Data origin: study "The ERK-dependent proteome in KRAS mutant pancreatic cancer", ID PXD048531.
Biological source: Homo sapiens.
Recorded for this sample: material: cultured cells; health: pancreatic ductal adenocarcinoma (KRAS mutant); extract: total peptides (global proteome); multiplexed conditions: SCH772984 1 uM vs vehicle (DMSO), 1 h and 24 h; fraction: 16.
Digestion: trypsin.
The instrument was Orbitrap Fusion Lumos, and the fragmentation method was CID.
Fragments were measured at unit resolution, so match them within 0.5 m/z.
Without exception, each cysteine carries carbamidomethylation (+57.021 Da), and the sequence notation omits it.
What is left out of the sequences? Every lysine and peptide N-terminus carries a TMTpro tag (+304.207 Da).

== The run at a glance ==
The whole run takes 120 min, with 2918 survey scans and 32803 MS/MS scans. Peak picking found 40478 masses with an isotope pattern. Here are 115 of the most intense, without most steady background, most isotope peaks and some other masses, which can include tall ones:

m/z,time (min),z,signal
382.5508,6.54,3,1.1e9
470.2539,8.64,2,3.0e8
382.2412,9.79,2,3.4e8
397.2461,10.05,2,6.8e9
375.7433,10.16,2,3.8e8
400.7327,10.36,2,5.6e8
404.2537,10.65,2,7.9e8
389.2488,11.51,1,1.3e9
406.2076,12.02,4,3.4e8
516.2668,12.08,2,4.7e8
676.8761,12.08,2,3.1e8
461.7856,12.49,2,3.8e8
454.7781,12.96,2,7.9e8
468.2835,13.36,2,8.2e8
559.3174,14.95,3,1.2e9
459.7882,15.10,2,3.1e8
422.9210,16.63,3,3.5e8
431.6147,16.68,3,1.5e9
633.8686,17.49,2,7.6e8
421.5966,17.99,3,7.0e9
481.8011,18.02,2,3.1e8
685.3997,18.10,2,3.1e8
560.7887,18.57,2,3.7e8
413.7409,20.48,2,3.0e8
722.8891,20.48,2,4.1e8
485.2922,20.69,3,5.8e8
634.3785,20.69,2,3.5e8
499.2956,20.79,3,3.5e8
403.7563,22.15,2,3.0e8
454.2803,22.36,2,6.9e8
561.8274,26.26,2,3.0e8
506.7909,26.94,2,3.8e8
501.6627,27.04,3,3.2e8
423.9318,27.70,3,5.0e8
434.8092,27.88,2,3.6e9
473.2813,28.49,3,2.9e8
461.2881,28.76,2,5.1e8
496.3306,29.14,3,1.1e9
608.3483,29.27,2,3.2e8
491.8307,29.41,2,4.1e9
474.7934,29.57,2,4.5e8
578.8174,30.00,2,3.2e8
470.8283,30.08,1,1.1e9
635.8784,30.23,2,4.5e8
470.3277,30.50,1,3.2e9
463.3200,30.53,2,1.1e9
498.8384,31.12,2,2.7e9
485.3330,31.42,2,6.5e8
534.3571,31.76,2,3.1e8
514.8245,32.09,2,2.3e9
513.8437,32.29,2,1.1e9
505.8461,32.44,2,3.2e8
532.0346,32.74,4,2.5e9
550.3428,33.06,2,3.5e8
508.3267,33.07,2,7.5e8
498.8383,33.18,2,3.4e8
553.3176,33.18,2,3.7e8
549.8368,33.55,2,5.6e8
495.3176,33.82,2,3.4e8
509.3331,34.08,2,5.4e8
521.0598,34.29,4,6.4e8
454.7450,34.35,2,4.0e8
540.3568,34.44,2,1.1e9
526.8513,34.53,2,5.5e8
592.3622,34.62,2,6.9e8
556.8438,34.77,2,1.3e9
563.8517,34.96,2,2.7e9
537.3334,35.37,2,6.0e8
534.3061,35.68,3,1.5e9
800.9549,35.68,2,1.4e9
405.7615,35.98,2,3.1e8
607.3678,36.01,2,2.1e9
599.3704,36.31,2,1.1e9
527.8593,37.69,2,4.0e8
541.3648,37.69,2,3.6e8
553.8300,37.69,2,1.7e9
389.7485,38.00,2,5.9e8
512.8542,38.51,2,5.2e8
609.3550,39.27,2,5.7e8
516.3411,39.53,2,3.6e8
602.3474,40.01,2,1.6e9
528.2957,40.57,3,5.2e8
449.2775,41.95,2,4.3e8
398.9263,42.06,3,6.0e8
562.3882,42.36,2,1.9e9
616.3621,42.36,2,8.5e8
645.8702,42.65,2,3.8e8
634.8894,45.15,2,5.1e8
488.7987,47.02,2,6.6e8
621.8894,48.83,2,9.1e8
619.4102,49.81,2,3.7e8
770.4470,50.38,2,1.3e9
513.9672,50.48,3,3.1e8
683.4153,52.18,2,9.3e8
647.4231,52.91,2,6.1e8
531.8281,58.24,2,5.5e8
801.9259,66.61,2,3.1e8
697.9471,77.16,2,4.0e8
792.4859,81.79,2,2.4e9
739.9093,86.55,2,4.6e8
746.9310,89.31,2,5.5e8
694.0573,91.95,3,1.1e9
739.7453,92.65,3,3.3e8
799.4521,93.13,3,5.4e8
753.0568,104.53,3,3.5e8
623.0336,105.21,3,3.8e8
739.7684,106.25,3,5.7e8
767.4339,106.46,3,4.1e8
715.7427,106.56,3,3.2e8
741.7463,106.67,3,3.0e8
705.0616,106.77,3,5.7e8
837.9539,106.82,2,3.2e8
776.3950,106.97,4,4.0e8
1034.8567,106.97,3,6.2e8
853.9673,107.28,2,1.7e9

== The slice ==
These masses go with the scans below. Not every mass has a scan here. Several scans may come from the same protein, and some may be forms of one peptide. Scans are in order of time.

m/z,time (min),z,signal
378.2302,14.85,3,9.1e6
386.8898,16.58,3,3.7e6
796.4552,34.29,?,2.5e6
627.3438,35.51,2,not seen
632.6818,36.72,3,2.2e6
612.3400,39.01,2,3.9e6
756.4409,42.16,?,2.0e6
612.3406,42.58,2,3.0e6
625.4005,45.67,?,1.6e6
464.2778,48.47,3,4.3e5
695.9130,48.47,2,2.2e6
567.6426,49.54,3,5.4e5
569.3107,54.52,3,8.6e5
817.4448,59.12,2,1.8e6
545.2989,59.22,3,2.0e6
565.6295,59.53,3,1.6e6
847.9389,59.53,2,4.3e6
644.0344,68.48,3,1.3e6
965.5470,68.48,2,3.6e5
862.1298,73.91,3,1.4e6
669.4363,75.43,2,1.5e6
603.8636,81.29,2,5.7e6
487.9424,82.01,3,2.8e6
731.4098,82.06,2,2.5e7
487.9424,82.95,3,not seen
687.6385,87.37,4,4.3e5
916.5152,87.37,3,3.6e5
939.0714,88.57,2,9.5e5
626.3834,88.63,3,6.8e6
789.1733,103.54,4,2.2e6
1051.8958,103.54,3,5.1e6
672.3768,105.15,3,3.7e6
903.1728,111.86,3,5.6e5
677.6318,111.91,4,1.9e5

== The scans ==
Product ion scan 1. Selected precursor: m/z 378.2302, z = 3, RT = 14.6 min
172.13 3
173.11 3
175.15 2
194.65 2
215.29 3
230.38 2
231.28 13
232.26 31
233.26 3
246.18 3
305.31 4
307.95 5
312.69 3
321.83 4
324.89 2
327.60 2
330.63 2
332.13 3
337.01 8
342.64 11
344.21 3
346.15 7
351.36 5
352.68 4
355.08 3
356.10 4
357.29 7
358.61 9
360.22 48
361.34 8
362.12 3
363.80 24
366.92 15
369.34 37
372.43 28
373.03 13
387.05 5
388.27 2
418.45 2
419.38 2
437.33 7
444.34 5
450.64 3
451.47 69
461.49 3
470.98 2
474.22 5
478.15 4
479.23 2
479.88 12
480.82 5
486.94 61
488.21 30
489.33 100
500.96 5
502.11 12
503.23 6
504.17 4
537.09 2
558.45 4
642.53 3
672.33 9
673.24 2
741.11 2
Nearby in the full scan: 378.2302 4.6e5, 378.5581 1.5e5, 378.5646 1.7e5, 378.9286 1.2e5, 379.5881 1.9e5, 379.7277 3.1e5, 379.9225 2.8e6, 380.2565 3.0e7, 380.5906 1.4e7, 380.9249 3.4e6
Fragment annotation: 175.15 is y1 +R, 232.26 is y2 +G, 672.33 is y6, 461.49 is b1 +R, 231.28 is b1(2+), 558.45 is b2 +P, 451.47 is b5(2+) +TLE, 479.88 is b6(2+) +G, 372.43 is parent-H2O(3+), 673.24 is y6 iso1
Top candidate: RPTLEGR - probable

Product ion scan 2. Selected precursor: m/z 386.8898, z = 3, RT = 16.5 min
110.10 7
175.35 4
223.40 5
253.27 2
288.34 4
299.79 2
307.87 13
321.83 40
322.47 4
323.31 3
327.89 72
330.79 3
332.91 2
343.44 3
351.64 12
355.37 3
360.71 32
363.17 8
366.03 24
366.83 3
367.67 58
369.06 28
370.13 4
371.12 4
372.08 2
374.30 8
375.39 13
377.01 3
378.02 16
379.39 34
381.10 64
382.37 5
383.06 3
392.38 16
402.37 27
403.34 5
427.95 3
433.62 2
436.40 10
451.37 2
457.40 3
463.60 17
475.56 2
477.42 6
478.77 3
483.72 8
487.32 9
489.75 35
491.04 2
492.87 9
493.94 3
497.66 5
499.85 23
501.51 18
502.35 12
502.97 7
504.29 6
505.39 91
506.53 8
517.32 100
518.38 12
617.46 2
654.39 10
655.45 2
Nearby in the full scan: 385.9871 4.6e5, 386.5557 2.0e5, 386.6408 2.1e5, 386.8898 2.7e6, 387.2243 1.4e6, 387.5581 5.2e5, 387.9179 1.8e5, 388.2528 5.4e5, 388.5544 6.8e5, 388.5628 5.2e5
Fragment annotation: 288.34 is y2 +LR, 402.37 is y3 +N, 517.32 is y4 +D, 654.39 is y5 +H, 327.89 is y5(2+), 392.38 is b1 +S, 505.39 is b2 +L, 321.83 is b3(2+) +H, 379.39 is b4(2+) +D, 436.40 is b5(2+) +N, 492.87 is b6(2+) +L, 375.39 is y6-H2O(2+), 487.32 is b2-H2O, 477.42 is a2, 381.10 is parent-H2O(3+), 110.10 is H immonium, 403.34 is y3 iso1, 506.53 is b2 iso1, 518.38 is y4 iso1, 655.45 is y5 iso1
Top candidate: SLHDNLR - secure

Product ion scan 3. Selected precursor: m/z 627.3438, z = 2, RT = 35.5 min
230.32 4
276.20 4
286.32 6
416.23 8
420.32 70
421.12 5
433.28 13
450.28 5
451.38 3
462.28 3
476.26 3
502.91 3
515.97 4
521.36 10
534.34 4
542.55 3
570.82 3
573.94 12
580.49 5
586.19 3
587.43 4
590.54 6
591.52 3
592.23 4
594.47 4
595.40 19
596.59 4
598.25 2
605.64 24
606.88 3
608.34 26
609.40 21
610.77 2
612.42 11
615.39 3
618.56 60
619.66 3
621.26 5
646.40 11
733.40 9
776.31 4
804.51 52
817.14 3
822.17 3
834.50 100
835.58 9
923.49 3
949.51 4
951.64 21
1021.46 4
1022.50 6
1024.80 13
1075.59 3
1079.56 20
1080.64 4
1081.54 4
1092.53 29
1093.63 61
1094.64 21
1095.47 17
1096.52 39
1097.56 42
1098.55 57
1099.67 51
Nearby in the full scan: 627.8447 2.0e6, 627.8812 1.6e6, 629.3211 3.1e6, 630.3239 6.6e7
Fragment annotation: 450.28 is y3 +FQR, 646.40 is y5 +PV, 733.40 is y6 +S, 834.50 is y7 +T, 420.32 is b1 +D, 521.36 is b2 +T, 608.34 is b3 +S, 804.51 is b5 +PV, 951.64 is b6 +F, 1079.56 is b7 +Q, 433.28 is y3-NH3, 580.49 is a3, 618.56 is parent-H2O(2+), 421.12 is b1 iso1, 835.58 is y7 iso1, 1080.64 is b7 iso1
Top candidate: DTSPVFQR - secure

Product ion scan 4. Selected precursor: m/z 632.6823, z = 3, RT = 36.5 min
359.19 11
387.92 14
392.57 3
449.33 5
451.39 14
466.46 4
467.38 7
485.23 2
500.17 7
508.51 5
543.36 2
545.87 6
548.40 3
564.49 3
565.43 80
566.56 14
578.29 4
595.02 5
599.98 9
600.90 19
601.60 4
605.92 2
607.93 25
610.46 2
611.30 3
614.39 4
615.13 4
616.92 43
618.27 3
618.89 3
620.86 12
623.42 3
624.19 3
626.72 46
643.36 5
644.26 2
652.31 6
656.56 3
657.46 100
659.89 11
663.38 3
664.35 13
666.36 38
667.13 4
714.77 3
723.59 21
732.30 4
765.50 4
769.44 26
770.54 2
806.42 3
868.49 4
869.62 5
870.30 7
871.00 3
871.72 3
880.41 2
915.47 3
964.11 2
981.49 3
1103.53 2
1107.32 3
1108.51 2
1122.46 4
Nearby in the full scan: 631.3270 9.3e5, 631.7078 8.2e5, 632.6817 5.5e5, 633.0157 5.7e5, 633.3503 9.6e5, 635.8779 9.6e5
Fragment annotation: 451.39 is y1 +K, 565.43 is y2 +N, 664.35 is y3 +V, 765.50 is y4 +T, 880.41 is y5 +D, 981.49 is y6 +T, 915.47 is b6, 616.92 is b9(2+) +TDT, 666.36 is b10(2+) +V, 723.59 is b11(2+) +N, 607.93 is b9-H2O(2+), 657.46 is b10-H2O(2+)
Top candidate: HSDASLTDTVNK - secure

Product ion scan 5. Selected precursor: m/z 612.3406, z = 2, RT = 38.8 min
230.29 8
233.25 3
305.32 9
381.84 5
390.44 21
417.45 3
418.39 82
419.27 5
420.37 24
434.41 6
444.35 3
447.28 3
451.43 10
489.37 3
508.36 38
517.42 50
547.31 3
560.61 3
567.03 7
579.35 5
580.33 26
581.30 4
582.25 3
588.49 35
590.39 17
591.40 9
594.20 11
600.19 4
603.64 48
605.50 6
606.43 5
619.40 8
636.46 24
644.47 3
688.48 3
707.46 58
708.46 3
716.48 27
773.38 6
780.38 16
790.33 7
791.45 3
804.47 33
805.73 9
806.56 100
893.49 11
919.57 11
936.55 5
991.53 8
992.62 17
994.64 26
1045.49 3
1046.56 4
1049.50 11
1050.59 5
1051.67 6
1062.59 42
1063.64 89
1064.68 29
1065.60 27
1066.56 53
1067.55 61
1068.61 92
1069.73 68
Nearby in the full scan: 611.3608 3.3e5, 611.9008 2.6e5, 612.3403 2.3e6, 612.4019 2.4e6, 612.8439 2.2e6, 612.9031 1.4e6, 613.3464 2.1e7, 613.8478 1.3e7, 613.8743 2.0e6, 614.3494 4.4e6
Fragment annotation: 444.35 is y4, 644.47 is y6 +TV, 804.47 is y7 +C, 420.37 is b1 +D, 580.33 is b2 +C, 780.38 is b4 +TV, 893.49 is b5 +L, 992.62 is b6 +V, 1049.50 is b7 +G, 603.64 is parent-H2O(2+), 581.30 is b2 iso1, 1050.59 is b7 iso1
Top candidate: DCTVLVGR - probable

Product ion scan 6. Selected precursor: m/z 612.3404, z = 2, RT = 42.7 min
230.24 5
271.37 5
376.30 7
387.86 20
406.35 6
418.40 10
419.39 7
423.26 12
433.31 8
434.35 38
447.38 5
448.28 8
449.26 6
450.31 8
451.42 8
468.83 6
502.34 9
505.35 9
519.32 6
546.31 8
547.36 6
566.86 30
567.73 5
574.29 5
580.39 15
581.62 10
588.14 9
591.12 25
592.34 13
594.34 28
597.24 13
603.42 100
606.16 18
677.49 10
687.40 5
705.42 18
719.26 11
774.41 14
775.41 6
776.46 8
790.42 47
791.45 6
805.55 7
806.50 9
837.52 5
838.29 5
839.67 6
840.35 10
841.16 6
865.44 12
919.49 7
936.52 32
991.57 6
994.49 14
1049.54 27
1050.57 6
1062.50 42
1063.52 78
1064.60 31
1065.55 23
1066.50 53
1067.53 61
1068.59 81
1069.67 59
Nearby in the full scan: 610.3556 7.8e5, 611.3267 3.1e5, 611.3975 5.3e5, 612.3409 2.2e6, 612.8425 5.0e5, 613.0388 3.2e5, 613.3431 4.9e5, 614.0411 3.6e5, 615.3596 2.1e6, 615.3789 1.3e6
Fragment annotation: 519.32 is y4, 719.26 is y6 +SI, 790.42 is y7 +A, 434.35 is b1 +E, 505.35 is b2 +A, 592.34 is b3 +S, 705.42 is b4 +I, 865.44 is b5 +C, 936.52 is b6 +A, 1049.54 is b7 +L, 502.34 is y4-NH3, 574.29 is b3-H2O, 687.40 is b4-H2O, 919.49 is b6-NH3, 406.35 is a1, 837.52 is a5, 603.42 is parent-H2O(2+), 791.45 is y7 iso1, 1050.57 is b7 iso1
Top candidate: EASICALR - secure

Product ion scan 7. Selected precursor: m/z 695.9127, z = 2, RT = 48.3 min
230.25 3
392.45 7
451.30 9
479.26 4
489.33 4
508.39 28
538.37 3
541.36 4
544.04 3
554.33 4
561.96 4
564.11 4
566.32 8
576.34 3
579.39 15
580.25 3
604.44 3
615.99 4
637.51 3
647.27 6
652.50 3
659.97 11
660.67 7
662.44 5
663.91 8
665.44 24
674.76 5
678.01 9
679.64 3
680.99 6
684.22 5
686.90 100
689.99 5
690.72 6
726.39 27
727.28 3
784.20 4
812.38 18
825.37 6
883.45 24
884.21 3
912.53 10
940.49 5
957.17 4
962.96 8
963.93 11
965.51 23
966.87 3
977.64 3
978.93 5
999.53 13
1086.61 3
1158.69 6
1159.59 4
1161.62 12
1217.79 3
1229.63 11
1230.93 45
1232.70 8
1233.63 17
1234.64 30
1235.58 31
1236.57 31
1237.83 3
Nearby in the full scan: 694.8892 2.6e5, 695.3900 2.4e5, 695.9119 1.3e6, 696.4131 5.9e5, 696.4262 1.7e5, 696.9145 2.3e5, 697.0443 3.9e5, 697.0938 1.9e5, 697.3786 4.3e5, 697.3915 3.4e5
Fragment annotation: 508.39 is y2 +GK, 579.39 is y3 +A, 726.39 is y4 +F, 912.53 is y6 +SV, 999.53 is y7 +S, 479.26 is b2 +SS, 566.32 is b3 +S, 665.44 is b4 +V, 812.38 is b5 +F, 883.45 is b6 +A, 940.49 is b7 +G, 647.27 is b4-H2O, 538.37 is a3, 451.30 is y1 or a2, 686.90 is parent-H2O(2+), 580.25 is y3 iso1, 727.28 is y4 iso1
Top candidate: SSSVFAGK - secure

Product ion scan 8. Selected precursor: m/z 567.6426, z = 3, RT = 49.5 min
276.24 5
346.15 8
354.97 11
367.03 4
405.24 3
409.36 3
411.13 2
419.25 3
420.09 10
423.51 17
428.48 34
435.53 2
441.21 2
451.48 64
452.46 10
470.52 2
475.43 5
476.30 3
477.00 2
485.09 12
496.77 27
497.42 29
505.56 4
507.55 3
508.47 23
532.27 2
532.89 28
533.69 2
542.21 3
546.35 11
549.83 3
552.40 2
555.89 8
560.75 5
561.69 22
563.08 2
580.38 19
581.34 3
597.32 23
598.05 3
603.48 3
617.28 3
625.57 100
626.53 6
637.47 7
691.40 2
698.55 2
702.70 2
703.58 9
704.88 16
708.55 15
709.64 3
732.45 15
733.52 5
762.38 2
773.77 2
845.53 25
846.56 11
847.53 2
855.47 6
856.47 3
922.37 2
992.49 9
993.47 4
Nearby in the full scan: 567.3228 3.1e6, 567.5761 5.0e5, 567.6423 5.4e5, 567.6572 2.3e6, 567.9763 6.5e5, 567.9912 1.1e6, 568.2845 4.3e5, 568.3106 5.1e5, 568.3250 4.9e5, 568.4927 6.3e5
Fragment annotation: 451.48 is y1 +K, 508.47 is y2 +G, 637.47 is y3 +E, 708.55 is y4 +A, 354.97 is y4(2+), 470.52 is y6(2+) +CA, 507.55 is b2 +DS, 597.32 is b9(2+), 625.57 is b10(2+) +G, 452.46 is y1 iso1, 709.64 is y4 iso1
Top candidate: DSLAACAAEGK - secure

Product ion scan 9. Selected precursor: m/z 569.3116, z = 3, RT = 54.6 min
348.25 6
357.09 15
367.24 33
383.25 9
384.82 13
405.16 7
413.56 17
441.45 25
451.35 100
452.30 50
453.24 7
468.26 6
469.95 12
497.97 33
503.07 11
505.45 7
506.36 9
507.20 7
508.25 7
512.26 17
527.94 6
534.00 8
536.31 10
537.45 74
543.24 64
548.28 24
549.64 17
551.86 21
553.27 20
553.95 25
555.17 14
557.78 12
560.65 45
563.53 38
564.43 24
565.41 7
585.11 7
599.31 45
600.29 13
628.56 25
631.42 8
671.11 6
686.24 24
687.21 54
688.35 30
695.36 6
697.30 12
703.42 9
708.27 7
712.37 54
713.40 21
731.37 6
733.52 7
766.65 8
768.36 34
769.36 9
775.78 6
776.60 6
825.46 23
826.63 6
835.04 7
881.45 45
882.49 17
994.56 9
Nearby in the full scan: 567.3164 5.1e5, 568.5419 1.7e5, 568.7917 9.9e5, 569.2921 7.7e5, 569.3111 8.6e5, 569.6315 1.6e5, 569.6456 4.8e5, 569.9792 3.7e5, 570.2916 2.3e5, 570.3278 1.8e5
Fragment annotation: 383.25 is y3 +HAR, 512.26 is y4 +E, 599.31 is y5 +S, 712.37 is y6 +I, 825.46 is y7 +I, 469.95 is y8(2+) +L, 505.45 is y9(2+) +A, 468.26 is b1 +Y, 697.30 is b3 +ND, 768.36 is b4 +A, 881.45 is b5 +L, 994.56 is b6 +I, 497.97 is b6(2+), 766.65 is b11(2+), 695.36 is y6-NH3, 413.56 is y7(2+) or y11(3+), 563.53 is parent-H2O(3+), 600.29 is y5 iso1, 713.40 is y6 iso1, 769.36 is b4 iso1, 826.63 is y7 iso1, 882.49 is b5 iso1
Top candidate: YNDALIISEHAR - secure

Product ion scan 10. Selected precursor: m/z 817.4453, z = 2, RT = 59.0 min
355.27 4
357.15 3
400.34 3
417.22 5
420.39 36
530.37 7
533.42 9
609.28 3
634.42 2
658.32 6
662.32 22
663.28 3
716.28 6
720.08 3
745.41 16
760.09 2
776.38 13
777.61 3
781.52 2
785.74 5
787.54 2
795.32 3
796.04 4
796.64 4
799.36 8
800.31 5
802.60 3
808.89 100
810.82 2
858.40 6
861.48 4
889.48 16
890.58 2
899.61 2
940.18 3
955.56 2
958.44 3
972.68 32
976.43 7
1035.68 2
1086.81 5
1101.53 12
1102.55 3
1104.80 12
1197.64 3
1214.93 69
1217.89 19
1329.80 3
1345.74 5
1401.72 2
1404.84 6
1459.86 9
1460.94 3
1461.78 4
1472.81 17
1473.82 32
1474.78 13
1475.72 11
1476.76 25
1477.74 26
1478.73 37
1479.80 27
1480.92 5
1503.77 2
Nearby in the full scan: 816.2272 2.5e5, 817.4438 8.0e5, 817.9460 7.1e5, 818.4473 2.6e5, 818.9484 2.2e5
Fragment annotation: 417.22 is y3 +QNR, 530.37 is y4 +I, 658.32 is y5 +Q, 745.41 is y6 +S, 972.68 is y8 +NL, 1101.53 is y9 +E, 1214.93 is y10 +L, 420.39 is b1 +D, 533.42 is b2 +L, 662.32 is b3 +E, 776.38 is b4 +N, 889.48 is b5 +L, 976.43 is b6 +S, 1104.80 is b7 +Q, 1217.89 is b8 +I, 1345.74 is b9 +Q, 1459.86 is b10 +N, 400.34 is y3-NH3, 955.56 is y8-NH3, 1197.64 is y10-NH3, 634.42 is a3, 808.89 is parent-H2O(2+), 663.28 is b3 iso1, 890.58 is b5 iso1, 1102.55 is y9 iso1, 1460.94 is b10 iso1
Top candidate: DLENLSQIQNR - secure

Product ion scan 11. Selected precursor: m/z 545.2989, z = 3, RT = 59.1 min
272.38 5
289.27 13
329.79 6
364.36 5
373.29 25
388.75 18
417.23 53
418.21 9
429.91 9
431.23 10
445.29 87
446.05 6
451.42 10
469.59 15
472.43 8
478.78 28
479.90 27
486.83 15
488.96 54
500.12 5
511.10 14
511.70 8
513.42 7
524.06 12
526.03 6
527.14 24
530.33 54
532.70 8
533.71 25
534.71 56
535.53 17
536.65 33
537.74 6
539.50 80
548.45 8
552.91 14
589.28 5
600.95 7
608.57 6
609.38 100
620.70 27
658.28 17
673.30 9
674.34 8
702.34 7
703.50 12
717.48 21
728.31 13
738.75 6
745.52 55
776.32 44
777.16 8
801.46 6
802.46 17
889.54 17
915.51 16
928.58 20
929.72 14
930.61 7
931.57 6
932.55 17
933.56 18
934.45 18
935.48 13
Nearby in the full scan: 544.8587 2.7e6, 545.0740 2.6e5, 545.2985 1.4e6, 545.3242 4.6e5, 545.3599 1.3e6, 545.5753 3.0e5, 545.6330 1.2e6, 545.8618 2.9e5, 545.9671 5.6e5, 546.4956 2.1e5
The same neutral mass as scan 10, in a different charge state and at about the same time. Shared peaks include scan 10's b4, b5, y3, y4, y5 and y6.
Fragment annotation: 289.27 is y2 +NR, 417.23 is y3 +Q, 530.33 is y4 +I, 658.28 is y5 +Q, 329.79 is y5(2+), 745.52 is y6 +S, 373.29 is y6(2+), 429.91 is y7(2+) +L, 486.83 is y8(2+) +N, 776.32 is b4, 889.54 is b5 +L, 445.29 is b5(2+), 488.96 is b6(2+) +S, 552.91 is b7(2+) +Q, 609.38 is b8(2+) +I, 673.30 is b9(2+) +Q, 364.36 is y6-H2O(2+), 539.50 is parent-H2O(3+), 418.21 is y3 iso1, 777.16 is b4 iso1
Top candidate: DLENLSQIQNR - secure

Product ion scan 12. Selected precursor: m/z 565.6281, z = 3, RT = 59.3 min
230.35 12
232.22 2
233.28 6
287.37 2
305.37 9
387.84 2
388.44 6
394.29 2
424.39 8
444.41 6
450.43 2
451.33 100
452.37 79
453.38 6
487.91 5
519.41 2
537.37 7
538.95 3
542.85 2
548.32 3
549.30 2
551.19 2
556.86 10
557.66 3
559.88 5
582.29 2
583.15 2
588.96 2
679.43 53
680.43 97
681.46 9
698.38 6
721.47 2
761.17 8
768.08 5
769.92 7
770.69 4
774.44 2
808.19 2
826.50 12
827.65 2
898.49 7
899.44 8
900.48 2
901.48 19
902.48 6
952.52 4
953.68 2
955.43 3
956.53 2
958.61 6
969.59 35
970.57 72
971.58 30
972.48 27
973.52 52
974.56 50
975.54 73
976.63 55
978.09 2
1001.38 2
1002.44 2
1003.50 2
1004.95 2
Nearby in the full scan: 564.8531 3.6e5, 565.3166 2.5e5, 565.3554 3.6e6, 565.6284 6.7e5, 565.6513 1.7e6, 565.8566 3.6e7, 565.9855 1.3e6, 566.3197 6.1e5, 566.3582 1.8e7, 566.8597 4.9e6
Fragment annotation: 548.32 is b2 +EN, 487.91 is b6(2+), 588.96 is b8(2+) +DS
Top candidate: ENLLLSDSPSCR - probable

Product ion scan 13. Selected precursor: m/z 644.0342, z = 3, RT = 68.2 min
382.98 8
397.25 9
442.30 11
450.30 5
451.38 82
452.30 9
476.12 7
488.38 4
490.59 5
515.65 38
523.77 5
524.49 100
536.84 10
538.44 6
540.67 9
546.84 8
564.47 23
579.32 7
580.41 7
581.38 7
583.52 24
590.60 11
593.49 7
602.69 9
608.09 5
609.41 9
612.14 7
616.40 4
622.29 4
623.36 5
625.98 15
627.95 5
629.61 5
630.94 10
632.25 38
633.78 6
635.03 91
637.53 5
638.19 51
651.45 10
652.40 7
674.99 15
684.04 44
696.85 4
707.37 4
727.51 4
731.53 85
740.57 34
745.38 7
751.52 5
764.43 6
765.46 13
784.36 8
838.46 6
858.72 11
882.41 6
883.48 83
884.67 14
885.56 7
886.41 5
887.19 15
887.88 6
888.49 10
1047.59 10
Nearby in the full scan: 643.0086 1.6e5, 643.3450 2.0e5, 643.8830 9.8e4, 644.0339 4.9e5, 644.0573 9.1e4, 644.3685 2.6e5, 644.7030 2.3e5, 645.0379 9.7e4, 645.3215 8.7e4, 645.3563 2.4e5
Fragment annotation: 451.38 is y1 +K, 564.47 is y2 +I, 651.45 is y3 +S, 765.46 is y4 +N, 1047.59 is y7 +PNA, 524.49 is y7(2+), 602.69 is y9(2+) +GV, 727.51 is b4, 784.36 is b5 +G, 883.48 is b6 +V, 442.30 is b6(2+), 583.52 is b9(2+) +PNA, 684.04 is b11(2+) +NS, 740.57 is b12(2+) +I, 674.99 is b11-H2O(2+), 731.53 is b12-H2O(2+), 638.19 is parent-H2O(3+), 452.30 is y1 iso1, 884.67 is b6 iso1
Top candidate: STSFGVPNANSIK - secure

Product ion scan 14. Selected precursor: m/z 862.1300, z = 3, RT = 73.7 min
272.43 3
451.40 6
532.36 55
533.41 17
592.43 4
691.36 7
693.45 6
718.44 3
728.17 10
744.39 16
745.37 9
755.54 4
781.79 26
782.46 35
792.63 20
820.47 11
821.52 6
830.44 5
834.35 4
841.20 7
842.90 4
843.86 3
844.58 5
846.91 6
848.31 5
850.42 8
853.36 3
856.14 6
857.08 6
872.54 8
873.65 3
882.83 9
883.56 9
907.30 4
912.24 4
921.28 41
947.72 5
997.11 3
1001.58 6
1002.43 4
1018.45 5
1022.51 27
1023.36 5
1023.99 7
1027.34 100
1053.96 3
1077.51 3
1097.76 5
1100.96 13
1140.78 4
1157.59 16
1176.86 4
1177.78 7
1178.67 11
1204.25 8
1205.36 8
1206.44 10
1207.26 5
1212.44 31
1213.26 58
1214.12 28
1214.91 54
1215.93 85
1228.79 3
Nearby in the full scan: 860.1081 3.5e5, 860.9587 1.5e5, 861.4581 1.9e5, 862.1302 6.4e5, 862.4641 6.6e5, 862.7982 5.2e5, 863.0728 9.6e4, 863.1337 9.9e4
Fragment annotation: 532.36 is y4, 744.39 is y6 +PD, 872.54 is y7 +Q, 1001.58 is y8 +E, 781.79 is y10(2+) +KE, 882.83 is y12(2+) +SD, 947.72 is y13(2+) +E, 997.11 is y14(2+) +V, 592.43 is b3 +SSL, 691.36 is b4 +V, 820.47 is b5 +E, 1022.51 is b7 +SD, 728.17 is b8(2+) +K, 792.63 is b9(2+) +E, 857.08 is b10(2+) +E, 921.28 is b11(2+) +Q, 1027.34 is b13(2+) +PD, 1100.96 is b14(2+) +F, 1157.59 is b15(2+) +L, 533.41 is y4 iso1, 745.37 is y6 iso1, 821.52 is b5 iso1, 873.65 is y7 iso1, 1002.43 is y8 iso1, 1023.36 is b7 iso1
Top candidate: SSLVESDKEEQPDFLPR - secure

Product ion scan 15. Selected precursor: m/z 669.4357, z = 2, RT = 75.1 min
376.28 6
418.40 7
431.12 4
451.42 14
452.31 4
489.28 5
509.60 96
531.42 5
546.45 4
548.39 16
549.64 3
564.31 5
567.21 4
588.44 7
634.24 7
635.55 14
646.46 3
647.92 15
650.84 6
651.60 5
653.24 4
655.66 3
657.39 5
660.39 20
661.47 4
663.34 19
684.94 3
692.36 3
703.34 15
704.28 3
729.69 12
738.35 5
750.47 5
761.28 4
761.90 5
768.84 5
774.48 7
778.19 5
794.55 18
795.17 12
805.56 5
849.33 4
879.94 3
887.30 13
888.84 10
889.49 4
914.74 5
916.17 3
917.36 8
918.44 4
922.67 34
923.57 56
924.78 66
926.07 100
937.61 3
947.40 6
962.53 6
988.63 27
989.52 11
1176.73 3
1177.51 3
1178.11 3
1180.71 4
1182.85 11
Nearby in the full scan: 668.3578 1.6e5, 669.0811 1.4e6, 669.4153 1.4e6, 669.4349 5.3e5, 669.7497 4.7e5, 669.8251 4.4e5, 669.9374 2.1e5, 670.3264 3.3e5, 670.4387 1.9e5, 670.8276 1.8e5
Fragment annotation: 451.42 is y1 +K, 564.31 is y2 +L, 635.55 is y3 +A, 750.47 is y4 +D, 962.53 is y6 +LV, 376.28 is b1 +A, 489.28 is b2 +L, 588.44 is b3 +V, 703.34 is b4 +D, 774.48 is b5 +A, 546.45 is y2-H2O, 660.39 is parent-H2O(2+), 452.31 is y1 iso1, 704.28 is b4 iso1
Top candidate: ALVDALK - favoured; alternatively AIVDAIK - outside chance

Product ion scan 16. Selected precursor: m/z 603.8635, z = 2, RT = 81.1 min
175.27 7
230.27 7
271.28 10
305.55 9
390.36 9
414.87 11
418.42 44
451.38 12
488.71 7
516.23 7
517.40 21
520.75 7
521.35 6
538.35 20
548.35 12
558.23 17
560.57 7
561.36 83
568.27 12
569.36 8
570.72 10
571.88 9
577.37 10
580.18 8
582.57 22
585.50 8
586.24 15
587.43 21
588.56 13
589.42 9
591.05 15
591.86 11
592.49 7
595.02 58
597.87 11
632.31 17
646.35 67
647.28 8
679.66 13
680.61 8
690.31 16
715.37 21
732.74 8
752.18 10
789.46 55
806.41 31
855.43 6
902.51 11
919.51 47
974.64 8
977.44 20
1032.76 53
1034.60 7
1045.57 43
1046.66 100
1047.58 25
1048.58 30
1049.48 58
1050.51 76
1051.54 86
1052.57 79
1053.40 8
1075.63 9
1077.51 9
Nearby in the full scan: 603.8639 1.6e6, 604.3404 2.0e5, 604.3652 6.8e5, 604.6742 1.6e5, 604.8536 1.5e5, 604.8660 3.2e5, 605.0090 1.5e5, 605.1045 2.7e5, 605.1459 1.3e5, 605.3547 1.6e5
Fragment annotation: 175.27 is y1 +R, 561.36 is y4 +CLL, 690.31 is y5 +E, 789.46 is y6 +V, 418.42 is b1 +L, 517.40 is b2 +V, 646.35 is b3 +E, 806.41 is b4 +C, 919.51 is b5 +L, 1032.76 is b6 +L, 271.28 is y2-NH3, 390.36 is a1, 595.02 is parent-H2O(2+), 647.28 is b3 iso1
Top candidate: LVECLLR - secure

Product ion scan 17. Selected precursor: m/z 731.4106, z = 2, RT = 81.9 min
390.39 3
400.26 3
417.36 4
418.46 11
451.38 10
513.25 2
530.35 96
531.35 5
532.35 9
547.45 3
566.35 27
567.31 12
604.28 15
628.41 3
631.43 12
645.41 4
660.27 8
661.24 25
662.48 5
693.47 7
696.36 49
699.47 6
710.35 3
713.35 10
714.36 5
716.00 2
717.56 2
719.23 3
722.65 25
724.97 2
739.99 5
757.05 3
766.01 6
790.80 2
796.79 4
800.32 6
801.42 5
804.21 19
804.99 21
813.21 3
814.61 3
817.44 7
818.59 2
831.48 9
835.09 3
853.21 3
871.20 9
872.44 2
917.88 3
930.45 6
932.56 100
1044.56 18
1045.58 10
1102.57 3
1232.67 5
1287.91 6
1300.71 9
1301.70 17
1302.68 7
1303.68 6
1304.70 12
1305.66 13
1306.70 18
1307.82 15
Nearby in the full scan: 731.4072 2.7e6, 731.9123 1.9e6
Fragment annotation: 417.36 is y4, 530.35 is y5 +I, 645.41 is y6 +D, 831.48 is y7 +W, 930.45 is y8 +V, 1044.56 is y9 +N, 418.46 is b1 +L, 532.35 is b2 +N, 631.43 is b3 +V, 817.44 is b4 +W, 932.56 is b5 +D, 1102.57 is b7 +IG, 400.26 is y4-NH3, 513.25 is y5-NH3, 628.41 is y6-NH3, 390.39 is a1, 722.65 is parent-H2O(2+), 531.35 is y5 iso1, 818.59 is b4 iso1
Top candidate: LNVWDIGGQR - secure

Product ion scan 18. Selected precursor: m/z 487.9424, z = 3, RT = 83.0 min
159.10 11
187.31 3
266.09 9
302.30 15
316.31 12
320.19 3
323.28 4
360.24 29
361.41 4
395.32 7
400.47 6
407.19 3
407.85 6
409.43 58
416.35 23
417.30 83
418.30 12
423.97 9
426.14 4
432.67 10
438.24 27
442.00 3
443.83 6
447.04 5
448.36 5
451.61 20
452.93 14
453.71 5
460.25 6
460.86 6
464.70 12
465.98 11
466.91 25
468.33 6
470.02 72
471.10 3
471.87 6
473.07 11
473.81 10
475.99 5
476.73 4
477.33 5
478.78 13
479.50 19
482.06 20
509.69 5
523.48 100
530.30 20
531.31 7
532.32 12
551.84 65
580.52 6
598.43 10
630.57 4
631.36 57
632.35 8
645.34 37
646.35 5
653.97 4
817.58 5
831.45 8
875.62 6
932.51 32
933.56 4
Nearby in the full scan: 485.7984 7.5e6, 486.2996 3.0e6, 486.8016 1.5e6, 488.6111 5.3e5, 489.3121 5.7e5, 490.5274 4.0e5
Same neutral mass as scan 17, at another charge. The peaks in common include scan 17's b2, b3, b4, b5, y4, y5, y6 and y7.
Fragment annotation: 360.24 is y3 +GQR, 417.30 is y4 +G, 530.30 is y5 +I, 266.09 is y5(2+), 645.34 is y6 +D, 323.28 is y6(2+), 831.45 is y7 +W, 416.35 is y7(2+), 465.98 is y8(2+) +V, 532.32 is b2 +LN, 631.36 is b3 +V, 316.31 is b3(2+), 817.58 is b4 +W, 409.43 is b4(2+), 932.51 is b5 +D, 466.91 is b5(2+), 523.48 is b6(2+) +I, 551.84 is b7(2+) +G, 580.52 is b8(2+) +G, 482.06 is parent-H2O(3+), 159.10 is W immonium, 361.41 is y3 iso1, 531.31 is y5 iso1, 632.35 is b3 iso1, 646.35 is y6 iso1, 933.56 is b5 iso1
Top candidate: LNVWDIGGQR - secure

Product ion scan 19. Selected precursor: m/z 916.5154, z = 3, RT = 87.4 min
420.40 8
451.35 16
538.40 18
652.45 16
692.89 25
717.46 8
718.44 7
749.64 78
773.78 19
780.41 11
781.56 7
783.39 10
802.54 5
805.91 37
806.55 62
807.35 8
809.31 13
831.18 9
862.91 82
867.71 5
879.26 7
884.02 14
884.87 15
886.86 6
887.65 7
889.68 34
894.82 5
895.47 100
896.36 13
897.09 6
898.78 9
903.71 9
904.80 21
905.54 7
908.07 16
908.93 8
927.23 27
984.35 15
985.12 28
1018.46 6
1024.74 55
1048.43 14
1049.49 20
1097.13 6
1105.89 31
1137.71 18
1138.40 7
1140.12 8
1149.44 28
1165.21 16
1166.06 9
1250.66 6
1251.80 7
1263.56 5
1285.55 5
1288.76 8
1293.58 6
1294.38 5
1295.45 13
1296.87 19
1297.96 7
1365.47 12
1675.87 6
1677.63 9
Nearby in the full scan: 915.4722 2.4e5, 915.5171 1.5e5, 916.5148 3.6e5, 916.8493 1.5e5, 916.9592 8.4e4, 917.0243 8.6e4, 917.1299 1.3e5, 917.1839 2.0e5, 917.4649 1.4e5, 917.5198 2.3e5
Fragment annotation: 451.35 is y1 +K, 538.40 is y2 +S, 652.45 is y3 +N, 780.41 is y4 +Q, 895.47 is y5 +D, 1024.74 is y6 +E, 1137.71 is y7 +L, 1250.66 is y8 +L, 692.89 is b6(2+), 749.64 is b7(2+) +L, 805.91 is b8(2+) +L, 862.91 is b9(2+) +L, 927.23 is b10(2+) +E, 1048.43 is b12(2+) +DQ, 1105.89 is b13(2+) +N, 1149.44 is b14(2+) +S, 1140.12 is b14-H2O(2+), 896.36 is y5 iso1
Top candidate: KM[Oxidation]EEEILLLEDQNSK - secure

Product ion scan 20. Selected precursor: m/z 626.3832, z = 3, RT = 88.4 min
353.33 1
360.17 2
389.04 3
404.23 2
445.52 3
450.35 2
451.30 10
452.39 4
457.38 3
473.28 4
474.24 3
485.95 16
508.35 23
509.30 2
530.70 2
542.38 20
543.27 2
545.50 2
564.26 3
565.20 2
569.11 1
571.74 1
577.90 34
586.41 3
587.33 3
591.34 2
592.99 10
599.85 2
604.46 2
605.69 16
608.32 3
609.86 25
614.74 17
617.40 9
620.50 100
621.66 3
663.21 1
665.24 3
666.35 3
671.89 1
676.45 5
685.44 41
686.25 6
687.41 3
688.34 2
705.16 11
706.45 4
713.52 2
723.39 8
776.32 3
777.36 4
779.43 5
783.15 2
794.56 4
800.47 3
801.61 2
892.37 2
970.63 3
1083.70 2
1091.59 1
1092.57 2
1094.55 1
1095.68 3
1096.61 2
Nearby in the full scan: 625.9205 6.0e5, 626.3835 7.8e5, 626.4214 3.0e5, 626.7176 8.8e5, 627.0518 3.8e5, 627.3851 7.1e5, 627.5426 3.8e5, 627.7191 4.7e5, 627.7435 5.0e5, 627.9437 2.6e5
Fragment annotation: 451.30 is y1 +K, 508.35 is y2 +G, 723.39 is y4 +NT, 794.56 is y5 +A, 473.28 is b2 +AP, 800.47 is b5 +VID, 457.38 is b6(2+) +I, 970.63 is b7 +G, 485.95 is b7(2+), 1083.70 is b8 +I, 542.38 is b8(2+), 577.90 is b9(2+) +A, 591.34 is y3-H2O, 706.45 is y4-NH3, 676.45 is b11-H2O(2+), 705.16 is b12-H2O(2+), 685.44 is b4 or b11(2+), 620.50 is parent-H2O(3+), 452.39 is y1 iso1, 509.30 is y2 iso1, 801.61 is b5 iso1
Top candidate: APVIDIGIANTGK - secure

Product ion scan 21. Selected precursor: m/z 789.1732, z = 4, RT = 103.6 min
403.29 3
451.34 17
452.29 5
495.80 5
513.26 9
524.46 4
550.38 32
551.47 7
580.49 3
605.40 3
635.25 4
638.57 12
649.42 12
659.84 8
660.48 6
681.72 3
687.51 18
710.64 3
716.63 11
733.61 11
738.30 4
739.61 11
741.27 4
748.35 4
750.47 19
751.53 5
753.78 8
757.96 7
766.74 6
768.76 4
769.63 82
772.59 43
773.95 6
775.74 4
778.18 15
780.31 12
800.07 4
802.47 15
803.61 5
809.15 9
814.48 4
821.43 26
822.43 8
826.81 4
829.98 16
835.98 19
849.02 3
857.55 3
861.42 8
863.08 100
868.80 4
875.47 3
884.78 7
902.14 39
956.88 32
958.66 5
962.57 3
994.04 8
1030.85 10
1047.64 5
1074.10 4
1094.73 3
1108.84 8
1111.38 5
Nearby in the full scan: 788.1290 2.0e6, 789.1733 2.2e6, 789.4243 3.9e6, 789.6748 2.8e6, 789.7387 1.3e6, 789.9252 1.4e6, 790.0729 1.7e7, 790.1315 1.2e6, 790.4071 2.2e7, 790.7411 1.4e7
Fragment annotation: 451.34 is y3 +YLR, 550.38 is y4 +V, 649.42 is y5 +V, 750.47 is y6 +T, 821.43 is y7 +A, 1094.73 is y10 +SSV, 809.15 is y14(2+), 748.35 is b4, 769.63 is b9(2+), 875.47 is b11(2+) +PD, 956.88 is b12(2+) +Y, 1030.85 is b13(2+) +F, 452.29 is y3 iso1, 551.47 is y4 iso1, 751.53 is y6 iso1, 822.43 is y7 iso1
Top candidate: SENLGQGDKPDYFSSVATVVYLR - secure

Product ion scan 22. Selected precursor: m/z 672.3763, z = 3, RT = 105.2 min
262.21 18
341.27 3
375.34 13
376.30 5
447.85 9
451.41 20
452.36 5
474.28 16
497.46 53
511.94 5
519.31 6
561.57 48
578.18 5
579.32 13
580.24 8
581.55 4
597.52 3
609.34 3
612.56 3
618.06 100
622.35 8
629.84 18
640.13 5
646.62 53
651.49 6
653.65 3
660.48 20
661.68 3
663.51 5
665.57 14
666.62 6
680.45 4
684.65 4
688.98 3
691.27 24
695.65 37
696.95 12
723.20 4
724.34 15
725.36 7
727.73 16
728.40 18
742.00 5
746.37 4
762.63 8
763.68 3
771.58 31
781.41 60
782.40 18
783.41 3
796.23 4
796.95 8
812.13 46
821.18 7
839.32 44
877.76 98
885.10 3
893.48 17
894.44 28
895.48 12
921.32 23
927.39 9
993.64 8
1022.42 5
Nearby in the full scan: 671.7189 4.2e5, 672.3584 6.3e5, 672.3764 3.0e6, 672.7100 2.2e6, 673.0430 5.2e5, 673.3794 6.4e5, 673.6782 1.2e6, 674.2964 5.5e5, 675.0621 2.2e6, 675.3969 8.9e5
Fragment annotation: 262.21 is y2 +SR, 375.34 is y3 +L, 474.28 is y4 +V, 724.34 is y6 +YS, 781.41 is y7 +G, 447.85 is y8(2+) +L, 511.94 is y9(2+) +Q, 519.31 is b2 +IT, 993.64 is b6, 497.46 is b6(2+), 618.06 is b8(2+) +QL, 646.62 is b9(2+) +G, 727.73 is b10(2+) +Y, 771.58 is b11(2+) +S, 877.76 is b13(2+) +VL, 921.32 is b14(2+) +S, 812.13 is b12-H2O(2+), 561.57 is y10(2+) or b7(2+), 894.44 is b5 or y8, 376.30 is y3 iso1, 725.36 is y6 iso1, 782.40 is y7 iso1
Top candidate: ITPYDVQLGYSVLSR - secure

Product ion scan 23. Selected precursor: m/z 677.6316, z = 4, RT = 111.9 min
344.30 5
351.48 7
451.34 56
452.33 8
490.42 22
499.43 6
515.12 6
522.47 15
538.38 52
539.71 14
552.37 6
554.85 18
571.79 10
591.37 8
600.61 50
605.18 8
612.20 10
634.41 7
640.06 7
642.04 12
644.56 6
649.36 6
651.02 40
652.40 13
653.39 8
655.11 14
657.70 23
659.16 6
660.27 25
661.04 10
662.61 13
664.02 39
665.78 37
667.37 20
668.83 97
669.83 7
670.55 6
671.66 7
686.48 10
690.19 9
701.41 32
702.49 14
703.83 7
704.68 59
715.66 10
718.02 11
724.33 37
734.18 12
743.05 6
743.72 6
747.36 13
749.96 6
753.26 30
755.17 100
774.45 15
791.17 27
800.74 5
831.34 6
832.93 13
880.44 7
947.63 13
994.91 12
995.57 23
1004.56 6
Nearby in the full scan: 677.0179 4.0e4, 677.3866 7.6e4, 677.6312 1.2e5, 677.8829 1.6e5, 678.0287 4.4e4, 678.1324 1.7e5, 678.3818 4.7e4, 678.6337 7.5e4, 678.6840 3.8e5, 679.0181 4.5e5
Fragment annotation: 451.34 is y1 +K, 538.38 is y2 +S, 701.41 is y3 +Y, 522.47 is y6(2+) +QTL, 600.61 is y8(2+) +GV, 651.02 is y9(2+) +T, 686.48 is y10(2+) +A, 743.05 is y11(2+) +I, 800.74 is y12(2+) +D, 634.41 is b3 +IES, 880.44 is b5 +FV, 668.83 is b9(2+), 704.68 is b10(2+) +A, 755.17 is b11(2+) +T, 832.93 is b13(2+) +GV, 947.63 is b15(2+) +QT, 642.04 is y9-H2O(2+), 774.45 is b12-H2O(2+), 452.33 is y1 iso1, 702.49 is y3 iso1
Top candidate: IESFVVEDIATGVQTLYSK - secure

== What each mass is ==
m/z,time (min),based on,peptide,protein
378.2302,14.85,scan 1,RPTLEGR,MDN1
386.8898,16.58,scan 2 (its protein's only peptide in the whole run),SLHDNLR,GATB (rests on one peptide)
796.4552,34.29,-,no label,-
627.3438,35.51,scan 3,DTSPVFQR,MDN1
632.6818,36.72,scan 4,HSDASLTDTVNK,TASOR
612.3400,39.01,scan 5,DCTVLVGR,MDN1
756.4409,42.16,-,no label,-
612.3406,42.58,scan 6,EASICALR,NVL
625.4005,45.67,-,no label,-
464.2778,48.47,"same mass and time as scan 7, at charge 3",SSSVFAGK,MDN1
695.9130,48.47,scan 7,SSSVFAGK,MDN1
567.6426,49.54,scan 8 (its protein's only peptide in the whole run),DSLAACAAEGK,KLHL7 (rests on one peptide)
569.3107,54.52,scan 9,YNDALIISEHAR,RIGI
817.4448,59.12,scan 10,DLENLSQIQNR,RIGI
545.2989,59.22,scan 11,DLENLSQIQNR,RIGI
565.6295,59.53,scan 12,ENLLLSDSPSCR,ROCK2
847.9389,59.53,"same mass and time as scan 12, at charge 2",ENLLLSDSPSCR,ROCK2
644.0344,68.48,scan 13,STSFGVPNANSIK,SMTN
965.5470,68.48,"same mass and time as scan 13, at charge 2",STSFGVPNANSIK,SMTN
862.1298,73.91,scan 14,SSLVESDKEEQPDFLPR,MDN1
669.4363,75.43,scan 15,ALVDALK (I or L uncertain),RIGI (or a close relative)
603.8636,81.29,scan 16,LVECLLR,RIGI
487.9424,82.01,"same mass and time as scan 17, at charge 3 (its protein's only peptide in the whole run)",LNVWDIGGQR,ARL3 (rests on one peptide)
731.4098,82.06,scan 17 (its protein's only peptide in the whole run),LNVWDIGGQR,ARL3 (rests on one peptide)
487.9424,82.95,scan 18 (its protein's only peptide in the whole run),LNVWDIGGQR,ARL3 (rests on one peptide)
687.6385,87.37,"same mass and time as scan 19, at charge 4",KM[Oxidation]EEEILLLEDQNSK,MYH10
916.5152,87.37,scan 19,KM[Oxidation]EEEILLLEDQNSK,MYH10
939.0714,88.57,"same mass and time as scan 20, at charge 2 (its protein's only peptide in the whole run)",APVIDIGIANTGK,TBL2 (rests on one peptide)
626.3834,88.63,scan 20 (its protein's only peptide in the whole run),APVIDIGIANTGK,TBL2 (rests on one peptide)
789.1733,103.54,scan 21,SENLGQGDKPDYFSSVATVVYLR,RPA1
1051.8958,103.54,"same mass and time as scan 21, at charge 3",SENLGQGDKPDYFSSVATVVYLR,RPA1
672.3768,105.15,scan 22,ITPYDVQLGYSVLSR,MDN1
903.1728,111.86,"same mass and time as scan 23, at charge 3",IESFVVEDIATGVQTLYSK,RIGI
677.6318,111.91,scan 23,IESFVVEDIATGVQTLYSK,RIGI

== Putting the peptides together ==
- Scans 1, 3, 5, 7, 14 and 22: 6 peptides of Midasin (MDN1, Q9NU22). These scans cover residues 56-63, 118-125, 537-543, 1259-1266, 2013-2027 and 3987-4003 of its 5596 residues.
- Scans 9, 10, 11, 15, 16 and 23: 5 peptides of Antiviral innate immune response receptor RIG-I (RIGI, O95786). These scans cover residues 155-161, 492-502, 548-559, 638-644 and 889-907 of its 925 residues. 1 of the peptides could also come from a close relative.